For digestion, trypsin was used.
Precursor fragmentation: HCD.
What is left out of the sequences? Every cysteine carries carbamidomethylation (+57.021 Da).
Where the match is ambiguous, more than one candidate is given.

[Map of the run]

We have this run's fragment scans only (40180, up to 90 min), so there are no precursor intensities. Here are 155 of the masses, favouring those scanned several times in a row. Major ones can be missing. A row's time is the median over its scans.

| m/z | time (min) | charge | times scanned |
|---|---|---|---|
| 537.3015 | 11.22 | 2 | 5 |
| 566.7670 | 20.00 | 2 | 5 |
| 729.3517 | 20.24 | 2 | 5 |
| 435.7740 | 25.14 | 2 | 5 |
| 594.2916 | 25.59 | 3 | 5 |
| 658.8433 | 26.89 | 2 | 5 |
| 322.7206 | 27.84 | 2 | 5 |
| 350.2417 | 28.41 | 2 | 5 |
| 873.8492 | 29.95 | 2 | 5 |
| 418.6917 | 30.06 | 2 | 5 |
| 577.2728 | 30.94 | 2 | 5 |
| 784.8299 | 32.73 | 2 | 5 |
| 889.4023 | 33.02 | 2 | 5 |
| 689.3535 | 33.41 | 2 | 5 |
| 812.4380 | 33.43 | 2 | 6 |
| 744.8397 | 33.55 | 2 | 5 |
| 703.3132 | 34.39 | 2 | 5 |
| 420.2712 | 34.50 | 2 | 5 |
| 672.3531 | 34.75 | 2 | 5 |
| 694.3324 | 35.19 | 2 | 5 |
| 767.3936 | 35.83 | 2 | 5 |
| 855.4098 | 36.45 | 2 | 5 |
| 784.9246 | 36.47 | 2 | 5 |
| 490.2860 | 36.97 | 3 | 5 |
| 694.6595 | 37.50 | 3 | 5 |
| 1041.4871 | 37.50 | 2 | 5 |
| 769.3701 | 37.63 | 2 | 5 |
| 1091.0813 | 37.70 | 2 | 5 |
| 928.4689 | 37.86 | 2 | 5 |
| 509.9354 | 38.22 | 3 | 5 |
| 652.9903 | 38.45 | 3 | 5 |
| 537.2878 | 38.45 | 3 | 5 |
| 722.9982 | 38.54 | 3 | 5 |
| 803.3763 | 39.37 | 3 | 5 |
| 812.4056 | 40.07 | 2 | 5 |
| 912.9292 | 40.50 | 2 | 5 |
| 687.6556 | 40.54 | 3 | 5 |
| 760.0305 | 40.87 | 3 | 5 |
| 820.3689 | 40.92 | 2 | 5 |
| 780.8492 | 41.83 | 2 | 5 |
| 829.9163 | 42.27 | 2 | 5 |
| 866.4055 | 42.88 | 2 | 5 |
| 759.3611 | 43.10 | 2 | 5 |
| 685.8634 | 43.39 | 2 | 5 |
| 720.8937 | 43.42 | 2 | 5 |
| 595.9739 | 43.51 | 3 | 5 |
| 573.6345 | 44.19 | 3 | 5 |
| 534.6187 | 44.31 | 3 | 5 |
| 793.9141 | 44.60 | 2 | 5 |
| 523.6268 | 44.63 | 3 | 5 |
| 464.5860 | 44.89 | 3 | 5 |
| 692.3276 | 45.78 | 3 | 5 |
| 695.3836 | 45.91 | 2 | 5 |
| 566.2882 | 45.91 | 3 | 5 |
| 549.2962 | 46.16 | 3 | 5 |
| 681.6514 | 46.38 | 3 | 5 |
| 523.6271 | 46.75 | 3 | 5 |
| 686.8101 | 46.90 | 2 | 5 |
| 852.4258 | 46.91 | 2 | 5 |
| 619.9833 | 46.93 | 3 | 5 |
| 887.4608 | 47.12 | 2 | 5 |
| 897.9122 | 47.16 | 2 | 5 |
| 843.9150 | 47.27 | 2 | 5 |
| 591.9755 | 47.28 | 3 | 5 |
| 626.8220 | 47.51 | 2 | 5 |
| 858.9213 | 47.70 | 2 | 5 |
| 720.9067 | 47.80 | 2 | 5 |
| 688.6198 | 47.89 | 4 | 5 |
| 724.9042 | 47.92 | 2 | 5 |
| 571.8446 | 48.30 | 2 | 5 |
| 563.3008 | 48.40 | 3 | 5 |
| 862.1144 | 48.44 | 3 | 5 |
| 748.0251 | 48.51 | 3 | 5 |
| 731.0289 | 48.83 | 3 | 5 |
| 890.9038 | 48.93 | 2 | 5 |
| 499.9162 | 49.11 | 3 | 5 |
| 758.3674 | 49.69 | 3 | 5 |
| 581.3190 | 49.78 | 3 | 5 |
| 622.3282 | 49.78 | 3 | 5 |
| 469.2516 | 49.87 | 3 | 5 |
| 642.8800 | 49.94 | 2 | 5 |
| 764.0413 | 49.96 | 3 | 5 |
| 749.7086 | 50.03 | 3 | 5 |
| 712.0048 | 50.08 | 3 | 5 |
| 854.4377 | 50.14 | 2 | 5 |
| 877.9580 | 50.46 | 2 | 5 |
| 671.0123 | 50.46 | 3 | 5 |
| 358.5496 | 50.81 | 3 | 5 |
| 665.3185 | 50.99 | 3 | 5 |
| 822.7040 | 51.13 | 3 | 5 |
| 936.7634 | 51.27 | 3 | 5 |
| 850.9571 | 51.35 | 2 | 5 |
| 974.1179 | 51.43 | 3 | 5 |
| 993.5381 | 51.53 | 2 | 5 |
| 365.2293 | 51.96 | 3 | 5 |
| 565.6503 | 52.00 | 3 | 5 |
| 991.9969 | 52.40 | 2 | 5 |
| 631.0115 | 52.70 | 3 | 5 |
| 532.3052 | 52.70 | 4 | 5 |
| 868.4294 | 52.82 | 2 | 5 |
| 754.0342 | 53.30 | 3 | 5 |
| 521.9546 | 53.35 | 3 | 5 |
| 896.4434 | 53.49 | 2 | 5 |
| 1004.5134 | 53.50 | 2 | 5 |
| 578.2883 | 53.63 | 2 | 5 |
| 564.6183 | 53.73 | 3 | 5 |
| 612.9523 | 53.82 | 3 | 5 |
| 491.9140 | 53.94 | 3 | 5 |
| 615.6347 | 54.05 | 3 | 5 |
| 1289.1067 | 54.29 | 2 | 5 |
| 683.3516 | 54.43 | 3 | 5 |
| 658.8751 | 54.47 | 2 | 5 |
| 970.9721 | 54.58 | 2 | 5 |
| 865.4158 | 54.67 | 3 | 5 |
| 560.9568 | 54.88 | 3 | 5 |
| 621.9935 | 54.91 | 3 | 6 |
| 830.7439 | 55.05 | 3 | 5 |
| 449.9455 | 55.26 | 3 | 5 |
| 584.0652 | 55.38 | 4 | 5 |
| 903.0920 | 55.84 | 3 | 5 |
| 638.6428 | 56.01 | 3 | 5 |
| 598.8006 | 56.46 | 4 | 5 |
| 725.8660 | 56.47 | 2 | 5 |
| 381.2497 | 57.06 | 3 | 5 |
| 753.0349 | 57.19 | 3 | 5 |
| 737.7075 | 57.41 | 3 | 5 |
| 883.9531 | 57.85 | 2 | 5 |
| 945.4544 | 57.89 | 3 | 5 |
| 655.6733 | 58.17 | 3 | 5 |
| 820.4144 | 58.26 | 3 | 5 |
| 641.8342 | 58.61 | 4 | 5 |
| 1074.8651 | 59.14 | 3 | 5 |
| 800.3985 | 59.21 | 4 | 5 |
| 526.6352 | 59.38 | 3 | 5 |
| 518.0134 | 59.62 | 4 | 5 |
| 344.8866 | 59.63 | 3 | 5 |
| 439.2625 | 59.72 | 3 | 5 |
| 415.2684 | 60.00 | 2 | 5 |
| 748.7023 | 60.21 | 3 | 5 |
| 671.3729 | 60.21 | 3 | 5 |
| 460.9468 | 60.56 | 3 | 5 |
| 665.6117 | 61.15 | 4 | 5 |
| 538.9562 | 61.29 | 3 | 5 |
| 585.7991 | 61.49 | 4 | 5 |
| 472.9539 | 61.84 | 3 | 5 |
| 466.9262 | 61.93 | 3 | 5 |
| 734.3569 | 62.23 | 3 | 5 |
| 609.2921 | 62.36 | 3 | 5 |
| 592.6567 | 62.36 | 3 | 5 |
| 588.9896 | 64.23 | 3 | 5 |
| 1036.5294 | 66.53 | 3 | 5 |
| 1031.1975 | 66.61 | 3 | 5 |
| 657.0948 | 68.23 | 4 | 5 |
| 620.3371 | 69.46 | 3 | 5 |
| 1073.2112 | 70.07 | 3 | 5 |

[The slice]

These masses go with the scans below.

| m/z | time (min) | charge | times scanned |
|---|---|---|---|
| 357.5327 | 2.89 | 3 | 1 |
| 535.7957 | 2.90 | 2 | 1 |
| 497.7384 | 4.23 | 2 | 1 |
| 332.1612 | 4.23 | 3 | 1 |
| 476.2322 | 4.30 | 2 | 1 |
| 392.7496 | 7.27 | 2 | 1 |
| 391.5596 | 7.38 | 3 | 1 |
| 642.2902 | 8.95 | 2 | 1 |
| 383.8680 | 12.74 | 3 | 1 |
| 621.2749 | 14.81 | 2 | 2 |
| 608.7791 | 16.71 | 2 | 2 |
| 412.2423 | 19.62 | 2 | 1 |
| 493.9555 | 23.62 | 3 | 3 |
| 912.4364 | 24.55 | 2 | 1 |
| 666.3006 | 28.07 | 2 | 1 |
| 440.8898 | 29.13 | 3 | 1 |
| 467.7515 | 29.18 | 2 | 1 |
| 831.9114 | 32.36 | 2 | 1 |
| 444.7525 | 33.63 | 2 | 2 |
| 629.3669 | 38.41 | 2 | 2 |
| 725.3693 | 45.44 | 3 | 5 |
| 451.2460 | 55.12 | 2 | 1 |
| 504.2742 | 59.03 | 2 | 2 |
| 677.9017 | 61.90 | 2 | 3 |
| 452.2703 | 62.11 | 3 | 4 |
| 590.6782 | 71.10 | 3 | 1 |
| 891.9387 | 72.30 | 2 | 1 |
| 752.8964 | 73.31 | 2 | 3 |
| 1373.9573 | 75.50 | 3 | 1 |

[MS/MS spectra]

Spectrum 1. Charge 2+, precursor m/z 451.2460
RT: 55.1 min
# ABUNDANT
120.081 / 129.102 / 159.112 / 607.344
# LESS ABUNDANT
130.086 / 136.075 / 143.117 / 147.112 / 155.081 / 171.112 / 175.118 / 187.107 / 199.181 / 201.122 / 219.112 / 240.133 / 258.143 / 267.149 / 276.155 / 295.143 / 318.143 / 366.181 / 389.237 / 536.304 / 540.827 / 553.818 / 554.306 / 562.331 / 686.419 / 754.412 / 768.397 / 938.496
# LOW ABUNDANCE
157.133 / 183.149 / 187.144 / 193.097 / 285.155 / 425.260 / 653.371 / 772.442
Assigned peaks:
y1 +K 147.112
y2 +E 276.155
y3 +I 389.237
y4 +F 536.304
y5 +A 607.344
y6 +F 754.412
b2 +FF 295.143
b3 +A 366.181
y1-H2O 129.102
y1-NH3 130.086
y2-H2O 258.143
a2 267.149
int(FA) 219.112
immonium F 120.081
Possible identities:
  FFAFIEK, probability 99%

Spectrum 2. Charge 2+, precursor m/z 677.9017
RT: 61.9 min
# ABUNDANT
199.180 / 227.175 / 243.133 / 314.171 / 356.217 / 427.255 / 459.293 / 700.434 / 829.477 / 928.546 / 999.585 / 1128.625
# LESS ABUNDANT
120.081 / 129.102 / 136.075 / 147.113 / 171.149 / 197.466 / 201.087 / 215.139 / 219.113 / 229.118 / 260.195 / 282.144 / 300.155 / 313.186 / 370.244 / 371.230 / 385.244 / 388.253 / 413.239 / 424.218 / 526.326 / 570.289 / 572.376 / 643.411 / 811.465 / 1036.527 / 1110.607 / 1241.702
Assigned peaks:
y1 +K 147.113
y2 +L 260.195
y3 +Q 388.253
y4 +A 459.293
y5 +L 572.376
y6 +Q 700.434
y7 +E 829.477
b5 526.326
y1-H2O 129.102
y3-H2O 370.244
y3-NH3 371.230
y7-H2O 811.465
int(QLA) 313.186
int(ALE) 314.171
int(LALE) 427.255
Possible identities:
  VLALEEQLAQLK, probability 90%
  VLAELEQLAQLK, probability 5%
The order of two neighbouring residues is in doubt.

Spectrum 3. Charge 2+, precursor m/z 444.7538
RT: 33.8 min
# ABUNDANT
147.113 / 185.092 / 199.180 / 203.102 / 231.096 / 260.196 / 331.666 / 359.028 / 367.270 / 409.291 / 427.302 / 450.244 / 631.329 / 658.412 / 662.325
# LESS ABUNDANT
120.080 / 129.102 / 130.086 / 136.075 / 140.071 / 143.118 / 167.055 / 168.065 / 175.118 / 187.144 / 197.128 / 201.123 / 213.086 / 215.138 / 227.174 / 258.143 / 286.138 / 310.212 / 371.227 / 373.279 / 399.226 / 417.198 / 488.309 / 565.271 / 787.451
Assigned peaks:
y1 +K 147.113
y2 +L 260.196
y3 +L 373.279
y4 +D 488.309
y6 +GI 658.412
y7 +E 787.451
b2 +TE 231.096
y1-H2O 129.102
y1-NH3 130.086
b2-H2O 213.086
a2 203.102
int(GID) 286.138
int(GIDL) 399.226
Possible identities:
  TEGIDLLK, probability 99%

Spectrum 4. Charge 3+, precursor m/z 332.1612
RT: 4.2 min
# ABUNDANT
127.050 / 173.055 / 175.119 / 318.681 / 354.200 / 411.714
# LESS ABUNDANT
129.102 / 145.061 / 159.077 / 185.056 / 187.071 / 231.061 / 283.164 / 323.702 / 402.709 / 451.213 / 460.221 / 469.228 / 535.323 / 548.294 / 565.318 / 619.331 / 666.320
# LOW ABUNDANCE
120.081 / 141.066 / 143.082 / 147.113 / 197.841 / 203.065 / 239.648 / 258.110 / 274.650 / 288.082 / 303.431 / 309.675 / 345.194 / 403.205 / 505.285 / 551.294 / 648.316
Assigned peaks:
y1 +R 175.119
y3(2+) +FR 239.648
y4 +S 565.318
y4(2+) 283.164
y5(2+) +A 318.681
y6(2+) +A 354.200
y7(2+) +D 411.714
y8(2+) +D 469.228
b2 +GD 173.055
b3 +D 288.082
y4-NH3 548.294
y4-NH3(2+) 274.650
y5-NH3 619.331
y5-H2O(2+) 309.675
y6-H2O(2+) 345.194
y7-H2O(2+) 402.709
y7-NH3(2+) 403.205
y8-H2O(2+) 460.221
a2 145.061
int(AS-H2O) 141.066
int(AA) 143.082
int(AS) 159.077
int(DA) 187.071
int(DD-CO) 203.065
int(DD) 231.061
int(DAA) 258.110
immonium F 120.081
Possible identities:
  GDDAASFRR, probability 99%

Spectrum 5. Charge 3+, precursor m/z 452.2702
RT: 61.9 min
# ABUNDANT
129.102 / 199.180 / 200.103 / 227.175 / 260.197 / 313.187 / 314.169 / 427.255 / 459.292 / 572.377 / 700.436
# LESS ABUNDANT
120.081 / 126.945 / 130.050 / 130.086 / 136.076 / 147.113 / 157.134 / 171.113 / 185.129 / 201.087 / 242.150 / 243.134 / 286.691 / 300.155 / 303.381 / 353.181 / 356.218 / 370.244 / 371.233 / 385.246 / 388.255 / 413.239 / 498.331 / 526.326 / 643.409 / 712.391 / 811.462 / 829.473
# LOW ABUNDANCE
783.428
Same neutral mass as scan 2, in a different charge state and at about the same time. Shared peaks include scan 2's b5, y1, y2, y3, y4, y5, y6 and y7.
Assigned peaks:
y1 +K 147.113
y2 +L 260.197
y3 +Q 388.255
y4 +A 459.292
y5 +L 572.377
y5(2+) 286.691
y6 +Q 700.436
y7 +E 829.473
b5 526.326
b7 +EQ 783.428
y1-H2O 129.102
y1-NH3 130.086
y3-H2O 370.244
y3-NH3 371.233
y7-H2O 811.462
a5 498.331
int(LA-CO) 157.134
int(LA) 185.129
int(AQ) 200.103
int(QL) 242.150
int(LE) 243.134
int(QLA) 313.187
int(ALE) 314.169
int(LALE) 427.255
Possible identities:
  VLALEEQLAQLK, probability 98%

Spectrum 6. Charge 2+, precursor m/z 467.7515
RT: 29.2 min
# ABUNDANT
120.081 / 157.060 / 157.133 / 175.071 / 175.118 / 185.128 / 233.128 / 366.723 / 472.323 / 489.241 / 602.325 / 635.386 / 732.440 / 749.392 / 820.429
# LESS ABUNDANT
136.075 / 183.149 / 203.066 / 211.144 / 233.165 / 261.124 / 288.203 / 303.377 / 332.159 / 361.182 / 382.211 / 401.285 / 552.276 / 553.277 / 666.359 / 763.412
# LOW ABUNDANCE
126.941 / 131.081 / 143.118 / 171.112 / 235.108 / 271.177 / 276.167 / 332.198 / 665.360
Assigned peaks:
y1 +R 175.118
y2 +I 288.203
y3 +I 401.285
y4 +A 472.323
y5 +Y 635.386
y6 +P 732.440
y6(2+) 366.723
b2 +SD 203.066
y2-NH3 271.177
a2 175.071
int(AI-CO) 157.133
int(AI) 185.128
int(PY-CO) 233.128
int(YA) 235.108
int(PY) 261.124
int(PYA) 332.159
immonium Y 136.075
Possible identities:
  SDPYAIIR, probability 95%

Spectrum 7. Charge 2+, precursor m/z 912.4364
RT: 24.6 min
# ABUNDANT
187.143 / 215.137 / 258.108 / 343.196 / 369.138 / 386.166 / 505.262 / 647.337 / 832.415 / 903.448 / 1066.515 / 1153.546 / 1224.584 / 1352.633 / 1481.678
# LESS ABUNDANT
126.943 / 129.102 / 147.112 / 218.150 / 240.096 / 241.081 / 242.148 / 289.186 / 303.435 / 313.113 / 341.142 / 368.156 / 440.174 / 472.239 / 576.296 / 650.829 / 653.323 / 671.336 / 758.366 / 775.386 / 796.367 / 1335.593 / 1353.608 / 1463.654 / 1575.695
Assigned peaks:
y1 +K 147.112
y2 +A 218.150
y3 +A 289.186
y5 +SE 505.262
y6 +A 576.296
y7 +A 647.337
y8 +Q 775.386
y9 +G 832.415
y10 +A 903.448
y11 +Y 1066.515
y12 +S 1153.546
y13 +A 1224.584
y14 +Q 1352.633
y15 +E 1481.678
b2 +TL 215.137
b3 +Q 343.196
b4 +E 472.239
b6 +QA 671.336
b7 +S 758.366
y1-H2O 129.102
y14-NH3 1335.593
y15-H2O 1463.654
y16-H2O(2+) 796.367
b6-H2O 653.323
a2 187.143
int(QE-H2O) 240.096
int(LQ) 242.148
int(QE) 258.108
int(QEQ-H2O) 368.156
int(QEQ) 386.166
Possible identities:
  TLQEQASYAGQAASEAAK, probability 90%

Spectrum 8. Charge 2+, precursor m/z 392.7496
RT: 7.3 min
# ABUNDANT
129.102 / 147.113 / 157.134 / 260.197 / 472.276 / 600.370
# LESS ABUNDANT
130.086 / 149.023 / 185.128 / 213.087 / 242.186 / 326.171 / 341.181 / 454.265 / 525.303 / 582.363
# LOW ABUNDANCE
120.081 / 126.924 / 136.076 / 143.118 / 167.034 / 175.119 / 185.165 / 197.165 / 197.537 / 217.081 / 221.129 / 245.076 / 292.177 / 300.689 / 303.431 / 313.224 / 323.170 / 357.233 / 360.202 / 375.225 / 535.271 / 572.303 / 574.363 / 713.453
Assigned peaks:
y1 +K 147.113
y2 +I 260.197
y3 +D 375.225
y4 +P 472.276
y5 +K 600.370
y5(2+) 300.689
y6 +L 713.453
y6(2+) 357.233
b2 +AL 185.128
b3 +K 313.224
b5 +PD 525.303
y1-H2O 129.102
y1-NH3 130.086
y2-H2O 242.186
y4-H2O 454.265
y5-H2O 582.363
y5-NH3(2+) 292.177
a2 157.134
int(PD) 213.087
int(PDI) 326.171
int(KPD) 341.181
Possible identities:
  ALKPDIK, probability 99%

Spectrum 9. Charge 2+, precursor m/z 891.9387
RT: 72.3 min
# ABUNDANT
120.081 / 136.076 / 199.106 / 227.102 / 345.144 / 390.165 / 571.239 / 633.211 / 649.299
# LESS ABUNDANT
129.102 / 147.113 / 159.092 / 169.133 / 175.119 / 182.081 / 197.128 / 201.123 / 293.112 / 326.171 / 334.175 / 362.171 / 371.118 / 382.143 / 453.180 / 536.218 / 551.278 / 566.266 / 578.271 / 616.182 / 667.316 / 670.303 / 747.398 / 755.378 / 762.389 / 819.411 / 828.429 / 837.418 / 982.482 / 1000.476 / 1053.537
Assigned peaks:
y1 +Y 182.081
y2 +Y 345.144
y4 +PE 571.239
y5 +V 670.303
b5 566.266
b6 +T 667.316
b8 +IG 837.418
b9 +Y 1000.476
b6-H2O 649.299
b7-H2O 762.389
b8-H2O 819.411
b9-H2O 982.482
int(VP-CO) 169.133
int(VP) 197.128
int(PE-CO) 199.106
int(PE) 227.102
int(EY) 293.112
int(VPE) 326.171
int(IGY) 334.175
int(AM(ox)Y) 382.143
int(PEY) 390.165
int(AM(ox)YA) 453.180
immonium Y 136.076
Possible identities:
  IAM(ox)YATIGYIVPEYY, probability 99%

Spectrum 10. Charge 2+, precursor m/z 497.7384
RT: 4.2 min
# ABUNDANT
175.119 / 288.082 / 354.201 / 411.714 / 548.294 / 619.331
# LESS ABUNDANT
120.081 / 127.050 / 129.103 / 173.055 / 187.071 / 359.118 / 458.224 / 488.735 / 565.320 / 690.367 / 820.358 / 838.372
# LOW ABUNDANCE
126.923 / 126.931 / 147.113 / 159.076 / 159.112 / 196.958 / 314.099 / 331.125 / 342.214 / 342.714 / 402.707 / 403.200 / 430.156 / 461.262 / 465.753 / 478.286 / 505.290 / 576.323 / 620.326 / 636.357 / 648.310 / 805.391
Same neutral mass as scan 4, in a different charge state and at about the same time. Recurring here: scan 4's b2, b3, y1, y4, y6(2+) and y7(2+).
Assigned peaks:
y1 +R 175.119
y3 +FR 478.286
y4 +S 565.320
y5 +A 636.357
y6(2+) +A 354.201
y7(2+) +D 411.714
b2 +GD 173.055
b3 +D 288.082
b4 +A 359.118
b5 +A 430.156
b8 +SFR 820.358
y3-NH3 461.262
y4-NH3 548.294
y5-NH3 619.331
y6-NH3 690.367
y7-NH3 805.391
y7-H2O(2+) 402.707
y7-NH3(2+) 403.200
a4 331.125
prec-H2O(2+) 488.735
int(AS) 159.076
int(DA) 187.071
immonium F 120.081
Possible identities:
  GDDAASFRR, probability 99%

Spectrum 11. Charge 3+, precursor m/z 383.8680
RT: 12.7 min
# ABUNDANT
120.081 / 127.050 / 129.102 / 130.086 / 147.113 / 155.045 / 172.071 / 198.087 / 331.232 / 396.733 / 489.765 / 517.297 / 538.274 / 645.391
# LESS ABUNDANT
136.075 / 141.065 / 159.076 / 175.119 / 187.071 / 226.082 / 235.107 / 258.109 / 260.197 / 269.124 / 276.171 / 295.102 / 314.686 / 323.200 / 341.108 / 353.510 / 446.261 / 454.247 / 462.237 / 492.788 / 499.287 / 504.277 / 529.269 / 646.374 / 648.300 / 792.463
Assigned peaks:
y1 +K 147.113
y2 +I 260.197
y3 +A 331.232
y4 +D 446.261
y5 +A 517.297
y6 +K 645.391
y6(2+) 323.200
y7 +F 792.463
y7(2+) 396.733
y8(2+) +D 454.247
y9(2+) +A 489.765
b2 +GN 172.071
y1-H2O 129.102
y1-NH3 130.086
y5-H2O 499.287
y6-NH3(2+) 314.686
y10-NH3(2+) 538.274
b2-NH3 155.045
b3-NH3 226.082
b4-NH3 341.108
int(AD-CO) 159.076
int(AD) 187.071
int(ADA) 258.109
int(FK) 276.171
int(ADFK) 462.237
immonium F 120.081
Possible identities:
  GNADFKADAIK, probability 99%

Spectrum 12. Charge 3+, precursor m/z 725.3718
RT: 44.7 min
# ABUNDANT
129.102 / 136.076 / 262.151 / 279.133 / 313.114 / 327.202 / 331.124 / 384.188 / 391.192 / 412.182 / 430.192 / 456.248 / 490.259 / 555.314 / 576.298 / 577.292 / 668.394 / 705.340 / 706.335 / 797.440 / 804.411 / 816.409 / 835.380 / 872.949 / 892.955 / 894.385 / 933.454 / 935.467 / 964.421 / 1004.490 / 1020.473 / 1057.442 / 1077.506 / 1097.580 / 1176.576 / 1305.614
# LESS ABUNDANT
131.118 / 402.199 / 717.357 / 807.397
Assigned peaks:
y2 +SR 262.151
y3 +E 391.192
y4 +V 490.259
y5 +S 577.292
y6 +E 706.335
y7 +E 835.380
y8 +E 964.421
y9 +I 1077.506
y10 +V 1176.576
y11 +E 1305.614
y12(2+) +K 717.357
y14(2+) +PT 816.409
y15(2+) +L 872.949
b3 +ESN 331.124
b4 +V 430.192
b10 1097.580
y14-H2O(2+) 807.397
b3-H2O 313.114
b4-H2O 412.182
a4 402.199
int(NVL) 327.202
int(PTKEV) 555.314
int(PTKEVI) 668.394
Possible identities:
  ESNVLPTKEVIEEESVESR, probability 90%
Probably mixed in: SKETAM(ox)TEYIAEVEAQTEK (3+), giving y5 576.298, y6 705.340, y7 804.411, b8 894.385, y8 933.454, y9 1004.490, b9 1057.442

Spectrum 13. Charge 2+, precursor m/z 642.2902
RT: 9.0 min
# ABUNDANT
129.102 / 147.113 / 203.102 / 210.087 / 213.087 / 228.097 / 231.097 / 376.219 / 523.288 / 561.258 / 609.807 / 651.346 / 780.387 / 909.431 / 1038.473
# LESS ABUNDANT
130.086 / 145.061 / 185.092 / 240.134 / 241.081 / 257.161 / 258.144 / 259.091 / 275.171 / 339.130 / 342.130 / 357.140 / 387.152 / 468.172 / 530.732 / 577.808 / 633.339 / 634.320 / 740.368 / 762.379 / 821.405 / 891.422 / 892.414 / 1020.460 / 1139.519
Assigned peaks:
y1 +K 147.113
y2 +Q 275.171
y3 +T 376.219
y4 +F 523.288
y5 +Q 651.346
y6 +E 780.387
y7 +E 909.431
y8 +E 1038.473
y9 +T 1139.519
b2 +GS 145.061
y1-H2O 129.102
y1-NH3 130.086
y2-H2O 257.161
y2-NH3 258.144
y5-H2O 633.339
y5-NH3 634.320
y6-H2O 762.379
y7-H2O 891.422
y8-H2O 1020.460
y9-H2O(2+) 561.258
b3-H2O 228.097
b4-H2O 357.140
int(TE-CO) 203.102
int(TE-H2O) 213.087
int(TE) 231.097
int(EE-H2O) 241.081
int(EE) 259.091
int(EEQ) 387.152
Possible identities:
  GSTEEEQFTQK, probability 99%

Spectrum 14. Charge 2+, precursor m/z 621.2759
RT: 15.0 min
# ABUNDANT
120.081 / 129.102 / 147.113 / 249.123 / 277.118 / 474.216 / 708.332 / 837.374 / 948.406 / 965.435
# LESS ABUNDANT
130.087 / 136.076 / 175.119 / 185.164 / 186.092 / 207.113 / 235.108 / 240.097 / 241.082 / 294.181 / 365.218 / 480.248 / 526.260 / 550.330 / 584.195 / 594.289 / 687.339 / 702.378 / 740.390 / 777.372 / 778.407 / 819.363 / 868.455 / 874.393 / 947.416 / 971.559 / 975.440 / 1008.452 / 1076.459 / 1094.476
Assigned peaks:
y1 +K 147.113
y2 +F 294.181
y3 +A 365.218
y4 +D 480.248
y5 +N 594.289
y6 +N 708.332
y7 +E 837.374
y8 +Q 965.435
y9 +E 1094.476
b2 +FE 277.118
y1-H2O 129.102
y1-NH3 130.087
y7-H2O 819.363
y8-H2O 947.416
y8-NH3 948.406
y8-H2O(2+) 474.216
y9-H2O 1076.459
a2 249.123
immonium F 120.081
Possible identities:
  FEQENNDAFK, probability 99%

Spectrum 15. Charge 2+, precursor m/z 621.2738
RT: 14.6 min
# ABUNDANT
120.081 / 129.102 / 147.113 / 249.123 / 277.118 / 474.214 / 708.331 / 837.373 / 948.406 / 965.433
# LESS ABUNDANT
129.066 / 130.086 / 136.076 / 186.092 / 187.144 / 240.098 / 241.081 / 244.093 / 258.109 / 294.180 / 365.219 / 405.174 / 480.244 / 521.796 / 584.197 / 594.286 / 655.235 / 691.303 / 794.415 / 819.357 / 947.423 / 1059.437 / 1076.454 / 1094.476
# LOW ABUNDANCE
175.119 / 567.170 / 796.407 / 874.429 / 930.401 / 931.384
The same precursor as scan 14 and at about the same time. Recurring here: scan 14's y2, y3, y4, y5, y6, y7, y8 and y9.
Assigned peaks:
y1 +K 147.113
y2 +F 294.180
y3 +A 365.219
y4 +D 480.244
y5 +N 594.286
y6 +N 708.331
y7 +E 837.373
y8 +Q 965.433
y9 +E 1094.476
b2 +FE 277.118
b3 +Q 405.174
y1-H2O 129.102
y1-NH3 130.086
y6-NH3 691.303
y7-H2O 819.357
y8-H2O 947.423
y8-NH3 948.406
y8-H2O(2+) 474.214
a2 249.123
int(EQ-H2O) 240.098
int(EN) 244.093
int(EQ) 258.109
immonium F 120.081
Possible identities:
  FEQENNDAFK, probability 99%

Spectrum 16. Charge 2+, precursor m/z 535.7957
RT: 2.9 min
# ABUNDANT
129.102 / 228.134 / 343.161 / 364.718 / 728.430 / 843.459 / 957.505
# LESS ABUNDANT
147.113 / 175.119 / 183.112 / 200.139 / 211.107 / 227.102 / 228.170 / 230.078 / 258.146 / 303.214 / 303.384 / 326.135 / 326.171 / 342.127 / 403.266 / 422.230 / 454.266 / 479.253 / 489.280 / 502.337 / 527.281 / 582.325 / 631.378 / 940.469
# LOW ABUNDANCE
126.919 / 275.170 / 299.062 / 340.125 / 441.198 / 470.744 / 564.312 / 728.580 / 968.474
Assigned peaks:
y1 +K 147.113
y2 +Q 275.170
y3 +K 403.266
y4 +V 502.337
y5 +E 631.378
y6 +P 728.430
y6(2+) 364.718
y7 +D 843.459
y7(2+) 422.230
y8 +N 957.505
y8(2+) 479.253
b2 +IN 228.134
b3 +D 343.161
y1-H2O 129.102
y2-NH3 258.146
y8-NH3 940.469
y8-NH3(2+) 470.744
b2-NH3 211.107
b3-NH3 326.135
a2 200.139
prec-NH3(2+) 527.281
int(PE) 227.102
int(VK) 228.170
int(ND) 230.078
int(PEV) 326.171
int(DPE) 342.127
int(DPEV) 441.198
int(PEVK) 454.266
int(PEVKQ) 582.325
Possible identities:
  INDPEVKQK, probability 99%

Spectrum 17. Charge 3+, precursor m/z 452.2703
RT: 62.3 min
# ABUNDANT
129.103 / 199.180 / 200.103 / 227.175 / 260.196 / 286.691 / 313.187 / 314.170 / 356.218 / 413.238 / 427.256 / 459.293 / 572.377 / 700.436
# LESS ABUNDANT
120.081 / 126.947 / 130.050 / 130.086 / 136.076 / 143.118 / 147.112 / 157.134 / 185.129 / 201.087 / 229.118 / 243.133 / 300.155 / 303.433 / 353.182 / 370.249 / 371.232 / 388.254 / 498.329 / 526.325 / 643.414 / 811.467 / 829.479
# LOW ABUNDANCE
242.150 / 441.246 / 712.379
Same neutral mass as scan 2, at another charge and at about the same time. Recurring here: scan 2's b5, y1, y2, y3, y4, y5, y6 and y7.
Assigned peaks:
y1 +K 147.112
y2 +L 260.196
y3 +Q 388.254
y4 +A 459.293
y5 +L 572.377
y5(2+) 286.691
y6 +Q 700.436
y7 +E 829.479
b5 526.325
y1-H2O 129.103
y1-NH3 130.086
y3-NH3 371.232
y7-H2O 811.467
a5 498.329
int(LA-CO) 157.134
int(LA) 185.129
int(AQ) 200.103
int(QL) 242.150
int(LE) 243.133
int(QLA) 313.187
int(ALE) 314.170
int(LALE) 427.256
int(QLAQ) 441.246
Possible identities:
  VLALEEQLAQLK, probability 98%

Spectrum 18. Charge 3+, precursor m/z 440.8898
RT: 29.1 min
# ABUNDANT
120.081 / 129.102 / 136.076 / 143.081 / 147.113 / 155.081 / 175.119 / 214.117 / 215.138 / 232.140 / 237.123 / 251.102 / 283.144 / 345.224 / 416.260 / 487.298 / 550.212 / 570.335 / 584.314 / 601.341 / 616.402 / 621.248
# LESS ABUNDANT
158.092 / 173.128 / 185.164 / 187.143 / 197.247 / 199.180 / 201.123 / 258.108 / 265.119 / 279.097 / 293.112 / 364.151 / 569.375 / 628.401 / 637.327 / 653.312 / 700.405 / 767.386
Assigned peaks:
y1 +R 175.119
y2 +G 232.140
y3 +L 345.224
y4 +A 416.260
y5 +A 487.298
y6 +N 601.341
y7 +V 700.405
b2 +AA 143.081
b3 +D 258.108
b5 +YE 550.212
b6 +A 621.248
y1-NH3 158.092
y6-NH3 584.314
int(VN) 214.117
int(DY-CO) 251.102
int(YE-CO) 265.119
int(DY) 279.097
int(YE) 293.112
int(YEA) 364.151
immonium Y 136.076
Possible identities:
  AADYEAVNAALGR, probability 50%
  AADYEAVNAAIGR, probability 50%
The sequence fits with Ile and with Leu.

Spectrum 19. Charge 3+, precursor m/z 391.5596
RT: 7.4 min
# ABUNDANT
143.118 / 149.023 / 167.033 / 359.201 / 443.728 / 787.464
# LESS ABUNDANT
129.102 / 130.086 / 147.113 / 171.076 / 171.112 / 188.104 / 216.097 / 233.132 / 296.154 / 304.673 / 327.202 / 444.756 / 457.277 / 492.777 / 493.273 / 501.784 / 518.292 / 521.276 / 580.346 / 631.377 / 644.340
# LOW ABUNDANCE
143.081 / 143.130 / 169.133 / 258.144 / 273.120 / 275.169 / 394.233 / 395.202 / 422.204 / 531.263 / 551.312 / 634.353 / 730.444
Assigned peaks:
y1 +K 147.113
y4 +NKE 518.292
y5 +L 631.377
y6 +V 730.444
y7 +G 787.464
y7(2+) 394.233
y8(2+) +T 444.756
y9(2+) +N 501.784
y10(2+) +V 551.312
b2 +AV 171.112
y1-H2O 129.102
y1-NH3 130.086
y2-H2O 258.144
y9-H2O(2+) 492.777
y9-NH3(2+) 493.273
a2 143.118
int(NTG) 273.120
int(VLN) 327.202
Possible identities:
  AVNTGVLNKEK, probability 99%

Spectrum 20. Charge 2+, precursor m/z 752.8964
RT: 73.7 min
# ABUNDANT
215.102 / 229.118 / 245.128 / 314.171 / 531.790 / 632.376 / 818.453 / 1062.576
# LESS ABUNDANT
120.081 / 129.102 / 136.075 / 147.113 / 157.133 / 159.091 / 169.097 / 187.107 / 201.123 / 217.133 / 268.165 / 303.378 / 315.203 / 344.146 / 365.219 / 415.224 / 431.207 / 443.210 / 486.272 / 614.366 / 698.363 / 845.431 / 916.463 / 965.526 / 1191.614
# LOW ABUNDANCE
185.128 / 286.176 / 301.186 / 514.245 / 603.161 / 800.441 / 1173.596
Assigned peaks:
y1 +K 147.113
y3 +FA 365.219
y6 +PGL 632.376
y7 +W 818.453
y8 +F 965.526
y9 +P 1062.576
y9(2+) 531.790
y10 +E 1191.614
b2 +VD 215.102
b3 +V 314.171
b4 +E 443.210
y1-H2O 129.102
y2-NH3 201.123
y10-H2O 1173.596
a2 187.107
a3 286.176
int(PF-CO) 217.133
int(VE) 229.118
int(PF) 245.128
int(PGL) 268.165
int(DVE) 344.146
int(PFW) 431.207
int(PGLFA) 486.272
int(PFWPGL) 698.363
immonium F 120.081
immonium W 159.091
Possible identities:
  VDVEPFWPGLFAK, probability 99%

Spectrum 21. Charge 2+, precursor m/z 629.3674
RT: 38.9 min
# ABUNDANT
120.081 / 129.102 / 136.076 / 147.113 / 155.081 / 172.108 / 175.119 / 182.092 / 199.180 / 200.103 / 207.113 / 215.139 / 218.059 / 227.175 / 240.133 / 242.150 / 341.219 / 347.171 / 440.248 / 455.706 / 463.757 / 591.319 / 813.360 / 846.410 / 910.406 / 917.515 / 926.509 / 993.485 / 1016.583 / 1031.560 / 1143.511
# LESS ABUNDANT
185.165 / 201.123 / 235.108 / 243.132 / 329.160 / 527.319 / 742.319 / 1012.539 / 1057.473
Assigned peaks:
y1 +K 147.113
y5 591.319
y8 +VQV 917.515
y9 +V 1016.583
b2 +LQ 242.150
b3 +V 341.219
y1-H2O 129.102
y5-CH4SO 527.319
Possible identities:
  LQVVQVPIM(ox)SK, probability 60%

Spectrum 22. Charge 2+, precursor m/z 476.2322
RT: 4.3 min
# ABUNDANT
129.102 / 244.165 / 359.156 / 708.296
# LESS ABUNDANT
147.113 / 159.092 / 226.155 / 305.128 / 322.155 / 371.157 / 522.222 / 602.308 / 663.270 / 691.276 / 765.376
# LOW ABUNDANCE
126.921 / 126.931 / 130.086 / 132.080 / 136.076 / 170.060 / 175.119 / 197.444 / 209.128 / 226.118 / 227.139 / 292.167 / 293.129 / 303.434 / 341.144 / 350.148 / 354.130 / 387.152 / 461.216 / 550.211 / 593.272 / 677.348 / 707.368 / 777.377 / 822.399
Assigned peaks:
y1 +K 147.113
y2 +P 244.165
y5 +KDD 602.308
y6 +Y 765.376
b2 +WY 350.148
b4 +KD 593.272
b5 +D 708.296
y1-H2O 129.102
y1-NH3 130.086
y2-H2O 226.155
y2-NH3 227.139
b3-NH3 461.216
b5-NH3 691.276
a2 322.155
int(YK) 292.167
int(KDD) 359.156
int(YKDD) 522.222
immonium Y 136.076
immonium W 159.092
Possible identities:
  WYKDDPK, probability 98%

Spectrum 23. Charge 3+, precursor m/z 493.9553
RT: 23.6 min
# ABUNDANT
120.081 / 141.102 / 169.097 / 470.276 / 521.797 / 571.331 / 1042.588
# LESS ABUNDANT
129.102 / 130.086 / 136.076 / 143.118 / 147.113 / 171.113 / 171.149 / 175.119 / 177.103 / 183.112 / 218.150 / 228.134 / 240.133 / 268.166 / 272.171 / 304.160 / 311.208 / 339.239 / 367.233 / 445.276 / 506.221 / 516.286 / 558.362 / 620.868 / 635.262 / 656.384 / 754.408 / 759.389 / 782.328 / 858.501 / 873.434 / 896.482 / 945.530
Assigned peaks: no assignments
Possible identities: none found

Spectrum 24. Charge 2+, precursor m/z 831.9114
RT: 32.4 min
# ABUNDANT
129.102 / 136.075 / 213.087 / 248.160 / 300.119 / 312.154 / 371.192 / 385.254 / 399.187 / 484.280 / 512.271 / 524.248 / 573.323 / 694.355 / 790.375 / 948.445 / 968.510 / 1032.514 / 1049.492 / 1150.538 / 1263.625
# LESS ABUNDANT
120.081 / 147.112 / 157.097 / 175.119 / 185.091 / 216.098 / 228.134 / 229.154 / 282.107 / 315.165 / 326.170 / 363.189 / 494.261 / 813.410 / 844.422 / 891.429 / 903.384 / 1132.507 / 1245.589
Assigned peaks:
y1 +K 147.112
y2 +T 248.160
y3 +D 363.189
y5 +PI 573.323
y7 +GC 790.375
y8 +T 891.429
y9 +G 948.445
y10 +T 1049.492
y11 +T 1150.538
y12 +L 1263.625
b2 +SP 185.091
b3 +D 300.119
b4 +V 399.187
b5 +L 512.271
y1-H2O 129.102
b3-H2O 282.107
b5-H2O 494.261
a2 157.097
a4 371.192
int(PD) 213.087
int(GTG) 216.098
int(PDV) 312.154
int(PID) 326.170
Possible identities:
  SPDVLTTGTGCPIDTK via the M+1 peak, probability 99%

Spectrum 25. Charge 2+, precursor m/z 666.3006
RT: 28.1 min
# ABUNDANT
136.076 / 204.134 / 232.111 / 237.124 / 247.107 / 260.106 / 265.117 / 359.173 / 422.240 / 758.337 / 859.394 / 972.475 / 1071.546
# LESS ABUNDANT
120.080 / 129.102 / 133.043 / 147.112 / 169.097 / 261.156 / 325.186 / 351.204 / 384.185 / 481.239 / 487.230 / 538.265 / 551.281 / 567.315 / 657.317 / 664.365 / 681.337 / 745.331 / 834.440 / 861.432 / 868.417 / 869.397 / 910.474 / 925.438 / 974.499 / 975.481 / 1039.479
Assigned peaks:
y1 +K 147.112
y2 +G 204.134
y3 +F 351.204
y4 +A 422.240
y5 +E 551.281
y6 +L 664.365
y8 +GM(ox) 868.417
y9 +G 925.438
y10 +N 1039.479
y1-H2O 129.102
y10-CH4SO 975.481
a2 265.117
immonium F 120.080
immonium Y 136.076
Possible identities:
  EYNGGM(ox)LEAFGK, probability 99%

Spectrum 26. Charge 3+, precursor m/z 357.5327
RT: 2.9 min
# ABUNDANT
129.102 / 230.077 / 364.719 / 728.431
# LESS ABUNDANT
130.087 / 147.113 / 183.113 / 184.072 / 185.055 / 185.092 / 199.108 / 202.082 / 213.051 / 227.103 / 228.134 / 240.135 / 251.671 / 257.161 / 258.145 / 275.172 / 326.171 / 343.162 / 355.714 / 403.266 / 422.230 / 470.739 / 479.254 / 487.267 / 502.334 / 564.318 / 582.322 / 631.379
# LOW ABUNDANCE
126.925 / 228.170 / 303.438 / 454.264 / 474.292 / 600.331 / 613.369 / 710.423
Same neutral mass as scan 16, at another charge and at about the same time. Recurring here: scan 16's y2, y3, y4, y5, y6, y6(2+), y7(2+) and y8(2+).
Assigned peaks:
y1 +K 147.113
y2 +Q 275.172
y3 +K 403.266
y4 +V 502.334
y4(2+) 251.671
y5 +E 631.379
y6 +P 728.431
y6(2+) 364.719
y7(2+) +D 422.230
y8(2+) +N 479.254
b2 +IN 228.134
b3 +D 343.162
y1-H2O 129.102
y1-NH3 130.087
y2-H2O 257.161
y2-NH3 258.145
y5-H2O 613.369
y6-H2O 710.423
y6-H2O(2+) 355.714
y8-NH3(2+) 470.739
int(PE-CO) 199.108
int(ND-CO) 202.082
int(PE) 227.103
int(VK) 228.170
int(ND) 230.077
int(PEV) 326.171
int(PEVK) 454.264
int(PEVKQ) 582.322
Possible identities:
  INDPEVKQK, probability 99%

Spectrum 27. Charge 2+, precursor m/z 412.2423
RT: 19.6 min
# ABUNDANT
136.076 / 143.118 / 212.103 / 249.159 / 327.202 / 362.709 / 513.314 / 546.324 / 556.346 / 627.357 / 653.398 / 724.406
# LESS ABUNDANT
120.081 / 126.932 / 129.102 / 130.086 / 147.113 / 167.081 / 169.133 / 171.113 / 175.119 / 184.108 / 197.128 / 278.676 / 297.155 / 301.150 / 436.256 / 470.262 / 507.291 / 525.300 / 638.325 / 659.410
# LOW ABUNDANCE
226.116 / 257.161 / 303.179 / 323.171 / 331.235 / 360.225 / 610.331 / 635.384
Assigned peaks:
y1 +R 175.119
y2 +Q 303.179
y4 +PL 513.314
y4(2+) 257.161
y5 +N 627.357
y6 +P 724.406
y6(2+) 362.709
b2 +VP 197.128
y5-NH3 610.331
a2 169.133
Possible identities:
  VPNPLQR, probability 85%

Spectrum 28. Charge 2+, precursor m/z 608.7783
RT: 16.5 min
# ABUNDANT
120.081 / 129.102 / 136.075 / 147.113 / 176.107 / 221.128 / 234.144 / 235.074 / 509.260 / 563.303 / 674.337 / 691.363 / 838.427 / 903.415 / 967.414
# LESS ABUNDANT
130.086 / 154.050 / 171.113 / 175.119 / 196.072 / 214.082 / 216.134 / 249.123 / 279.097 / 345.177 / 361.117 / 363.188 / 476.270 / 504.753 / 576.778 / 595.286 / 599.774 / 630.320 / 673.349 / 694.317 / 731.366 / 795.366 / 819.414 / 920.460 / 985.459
Assigned peaks:
y1 +K 147.113
y2 +S 234.144
y3 +E 363.188
y4 +L 476.270
y5 +S 563.303
y6 +Q 691.363
y7 +F 838.427
y8 +M(ox) 985.459
y1-H2O 129.102
y1-NH3 130.086
y2-H2O 216.134
y3-H2O 345.177
y6-H2O 673.349
y6-NH3 674.337
b3-H2O 214.082
b4-H2O 361.117
prec-CH4SO(2+) 576.778
prec-H2O(2+) 599.774
int(SM(ox)) 235.074
immonium F 120.081
Possible identities:
  GSSM(ox)FQSLESK, probability 99%

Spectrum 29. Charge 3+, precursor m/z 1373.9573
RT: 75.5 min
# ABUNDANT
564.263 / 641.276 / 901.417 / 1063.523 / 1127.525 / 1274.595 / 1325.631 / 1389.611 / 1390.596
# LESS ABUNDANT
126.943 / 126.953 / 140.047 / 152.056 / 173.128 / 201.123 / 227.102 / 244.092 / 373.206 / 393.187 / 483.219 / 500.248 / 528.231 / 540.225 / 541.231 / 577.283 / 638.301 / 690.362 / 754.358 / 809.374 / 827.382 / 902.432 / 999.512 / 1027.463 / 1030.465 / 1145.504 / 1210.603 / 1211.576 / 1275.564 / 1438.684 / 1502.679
Assigned peaks: no assignments
Possible identities: unassigned

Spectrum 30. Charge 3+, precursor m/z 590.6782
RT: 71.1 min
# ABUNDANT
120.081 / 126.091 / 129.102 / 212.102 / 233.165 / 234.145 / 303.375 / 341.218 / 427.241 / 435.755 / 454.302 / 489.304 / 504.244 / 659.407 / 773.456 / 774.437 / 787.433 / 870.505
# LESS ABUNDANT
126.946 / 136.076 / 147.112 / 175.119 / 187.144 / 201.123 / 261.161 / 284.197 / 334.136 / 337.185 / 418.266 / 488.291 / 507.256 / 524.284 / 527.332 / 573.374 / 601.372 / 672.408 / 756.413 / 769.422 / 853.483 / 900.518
Assigned peaks: no assignments
Possible identities: no confident match

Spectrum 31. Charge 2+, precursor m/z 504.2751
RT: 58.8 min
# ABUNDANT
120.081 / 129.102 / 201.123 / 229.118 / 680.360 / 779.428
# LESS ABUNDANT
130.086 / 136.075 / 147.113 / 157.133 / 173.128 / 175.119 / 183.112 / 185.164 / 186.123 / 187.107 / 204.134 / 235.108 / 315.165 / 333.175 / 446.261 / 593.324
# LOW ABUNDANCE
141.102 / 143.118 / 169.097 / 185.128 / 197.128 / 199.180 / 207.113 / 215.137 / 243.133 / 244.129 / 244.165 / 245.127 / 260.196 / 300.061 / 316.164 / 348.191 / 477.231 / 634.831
Assigned peaks:
y1 +K 147.113
y2 +G 204.134
y3 +E 333.175
y4 +I 446.261
y5 +F 593.324
y6 +S 680.360
y7 +V 779.428
b2 +DL 229.118
y1-H2O 129.102
y1-NH3 130.086
y2-H2O 186.123
y2-NH3 187.107
y3-H2O 315.165
a2 201.123
int(SF-CO) 207.113
int(IE-CO) 215.137
int(SF) 235.108
int(IE) 243.133
int(SFI) 348.191
int(SFIE) 477.231
immonium F 120.081
Possible identities:
  DLVSFIEGK, probability 99%

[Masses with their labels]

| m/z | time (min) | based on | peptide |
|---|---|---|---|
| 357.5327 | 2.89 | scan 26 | INDPEVKQK |
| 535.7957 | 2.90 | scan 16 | INDPEVKQK |
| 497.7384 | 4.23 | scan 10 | GDDAASFRR |
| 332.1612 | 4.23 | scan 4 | GDDAASFRR |
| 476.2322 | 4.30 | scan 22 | WYKDDPK |
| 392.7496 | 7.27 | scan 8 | ALKPDIK |
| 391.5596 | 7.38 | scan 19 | AVNTGVLNKEK |
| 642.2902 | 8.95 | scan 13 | GSTEEEQFTQK |
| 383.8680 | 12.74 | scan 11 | GNADFKADAIK |
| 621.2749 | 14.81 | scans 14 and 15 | FEQENNDAFK |
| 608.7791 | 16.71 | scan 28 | GSSM(ox)FQSLESK |
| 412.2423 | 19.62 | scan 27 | VPNPLQR |
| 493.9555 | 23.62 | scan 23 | unlabelled |
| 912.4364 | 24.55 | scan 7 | TLQEQASYAGQAASEAAK |
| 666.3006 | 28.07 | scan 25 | EYNGGM(ox)LEAFGK |
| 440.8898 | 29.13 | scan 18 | AADYEAVNAALGR (I or L uncertain) |
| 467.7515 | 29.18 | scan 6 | SDPYAIIR |
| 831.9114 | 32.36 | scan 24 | SPDVLTTGTGCPIDTK via the M+1 peak |
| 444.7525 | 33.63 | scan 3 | TEGIDLLK |
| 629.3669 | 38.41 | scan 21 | LQVVQVPIM(ox)SK (uncertain) |
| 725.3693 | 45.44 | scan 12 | ESNVLPTKEVIEEESVESR |
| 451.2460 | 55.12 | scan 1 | FFAFIEK |
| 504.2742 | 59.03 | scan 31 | DLVSFIEGK |
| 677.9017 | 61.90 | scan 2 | VLALEEQLAQLK |
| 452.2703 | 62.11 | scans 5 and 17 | VLALEEQLAQLK |
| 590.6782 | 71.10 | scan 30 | unlabelled |
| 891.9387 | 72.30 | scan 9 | IAM(ox)YATIGYIVPEYY |
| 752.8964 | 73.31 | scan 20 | VDVEPFWPGLFAK |
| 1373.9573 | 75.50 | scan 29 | unlabelled |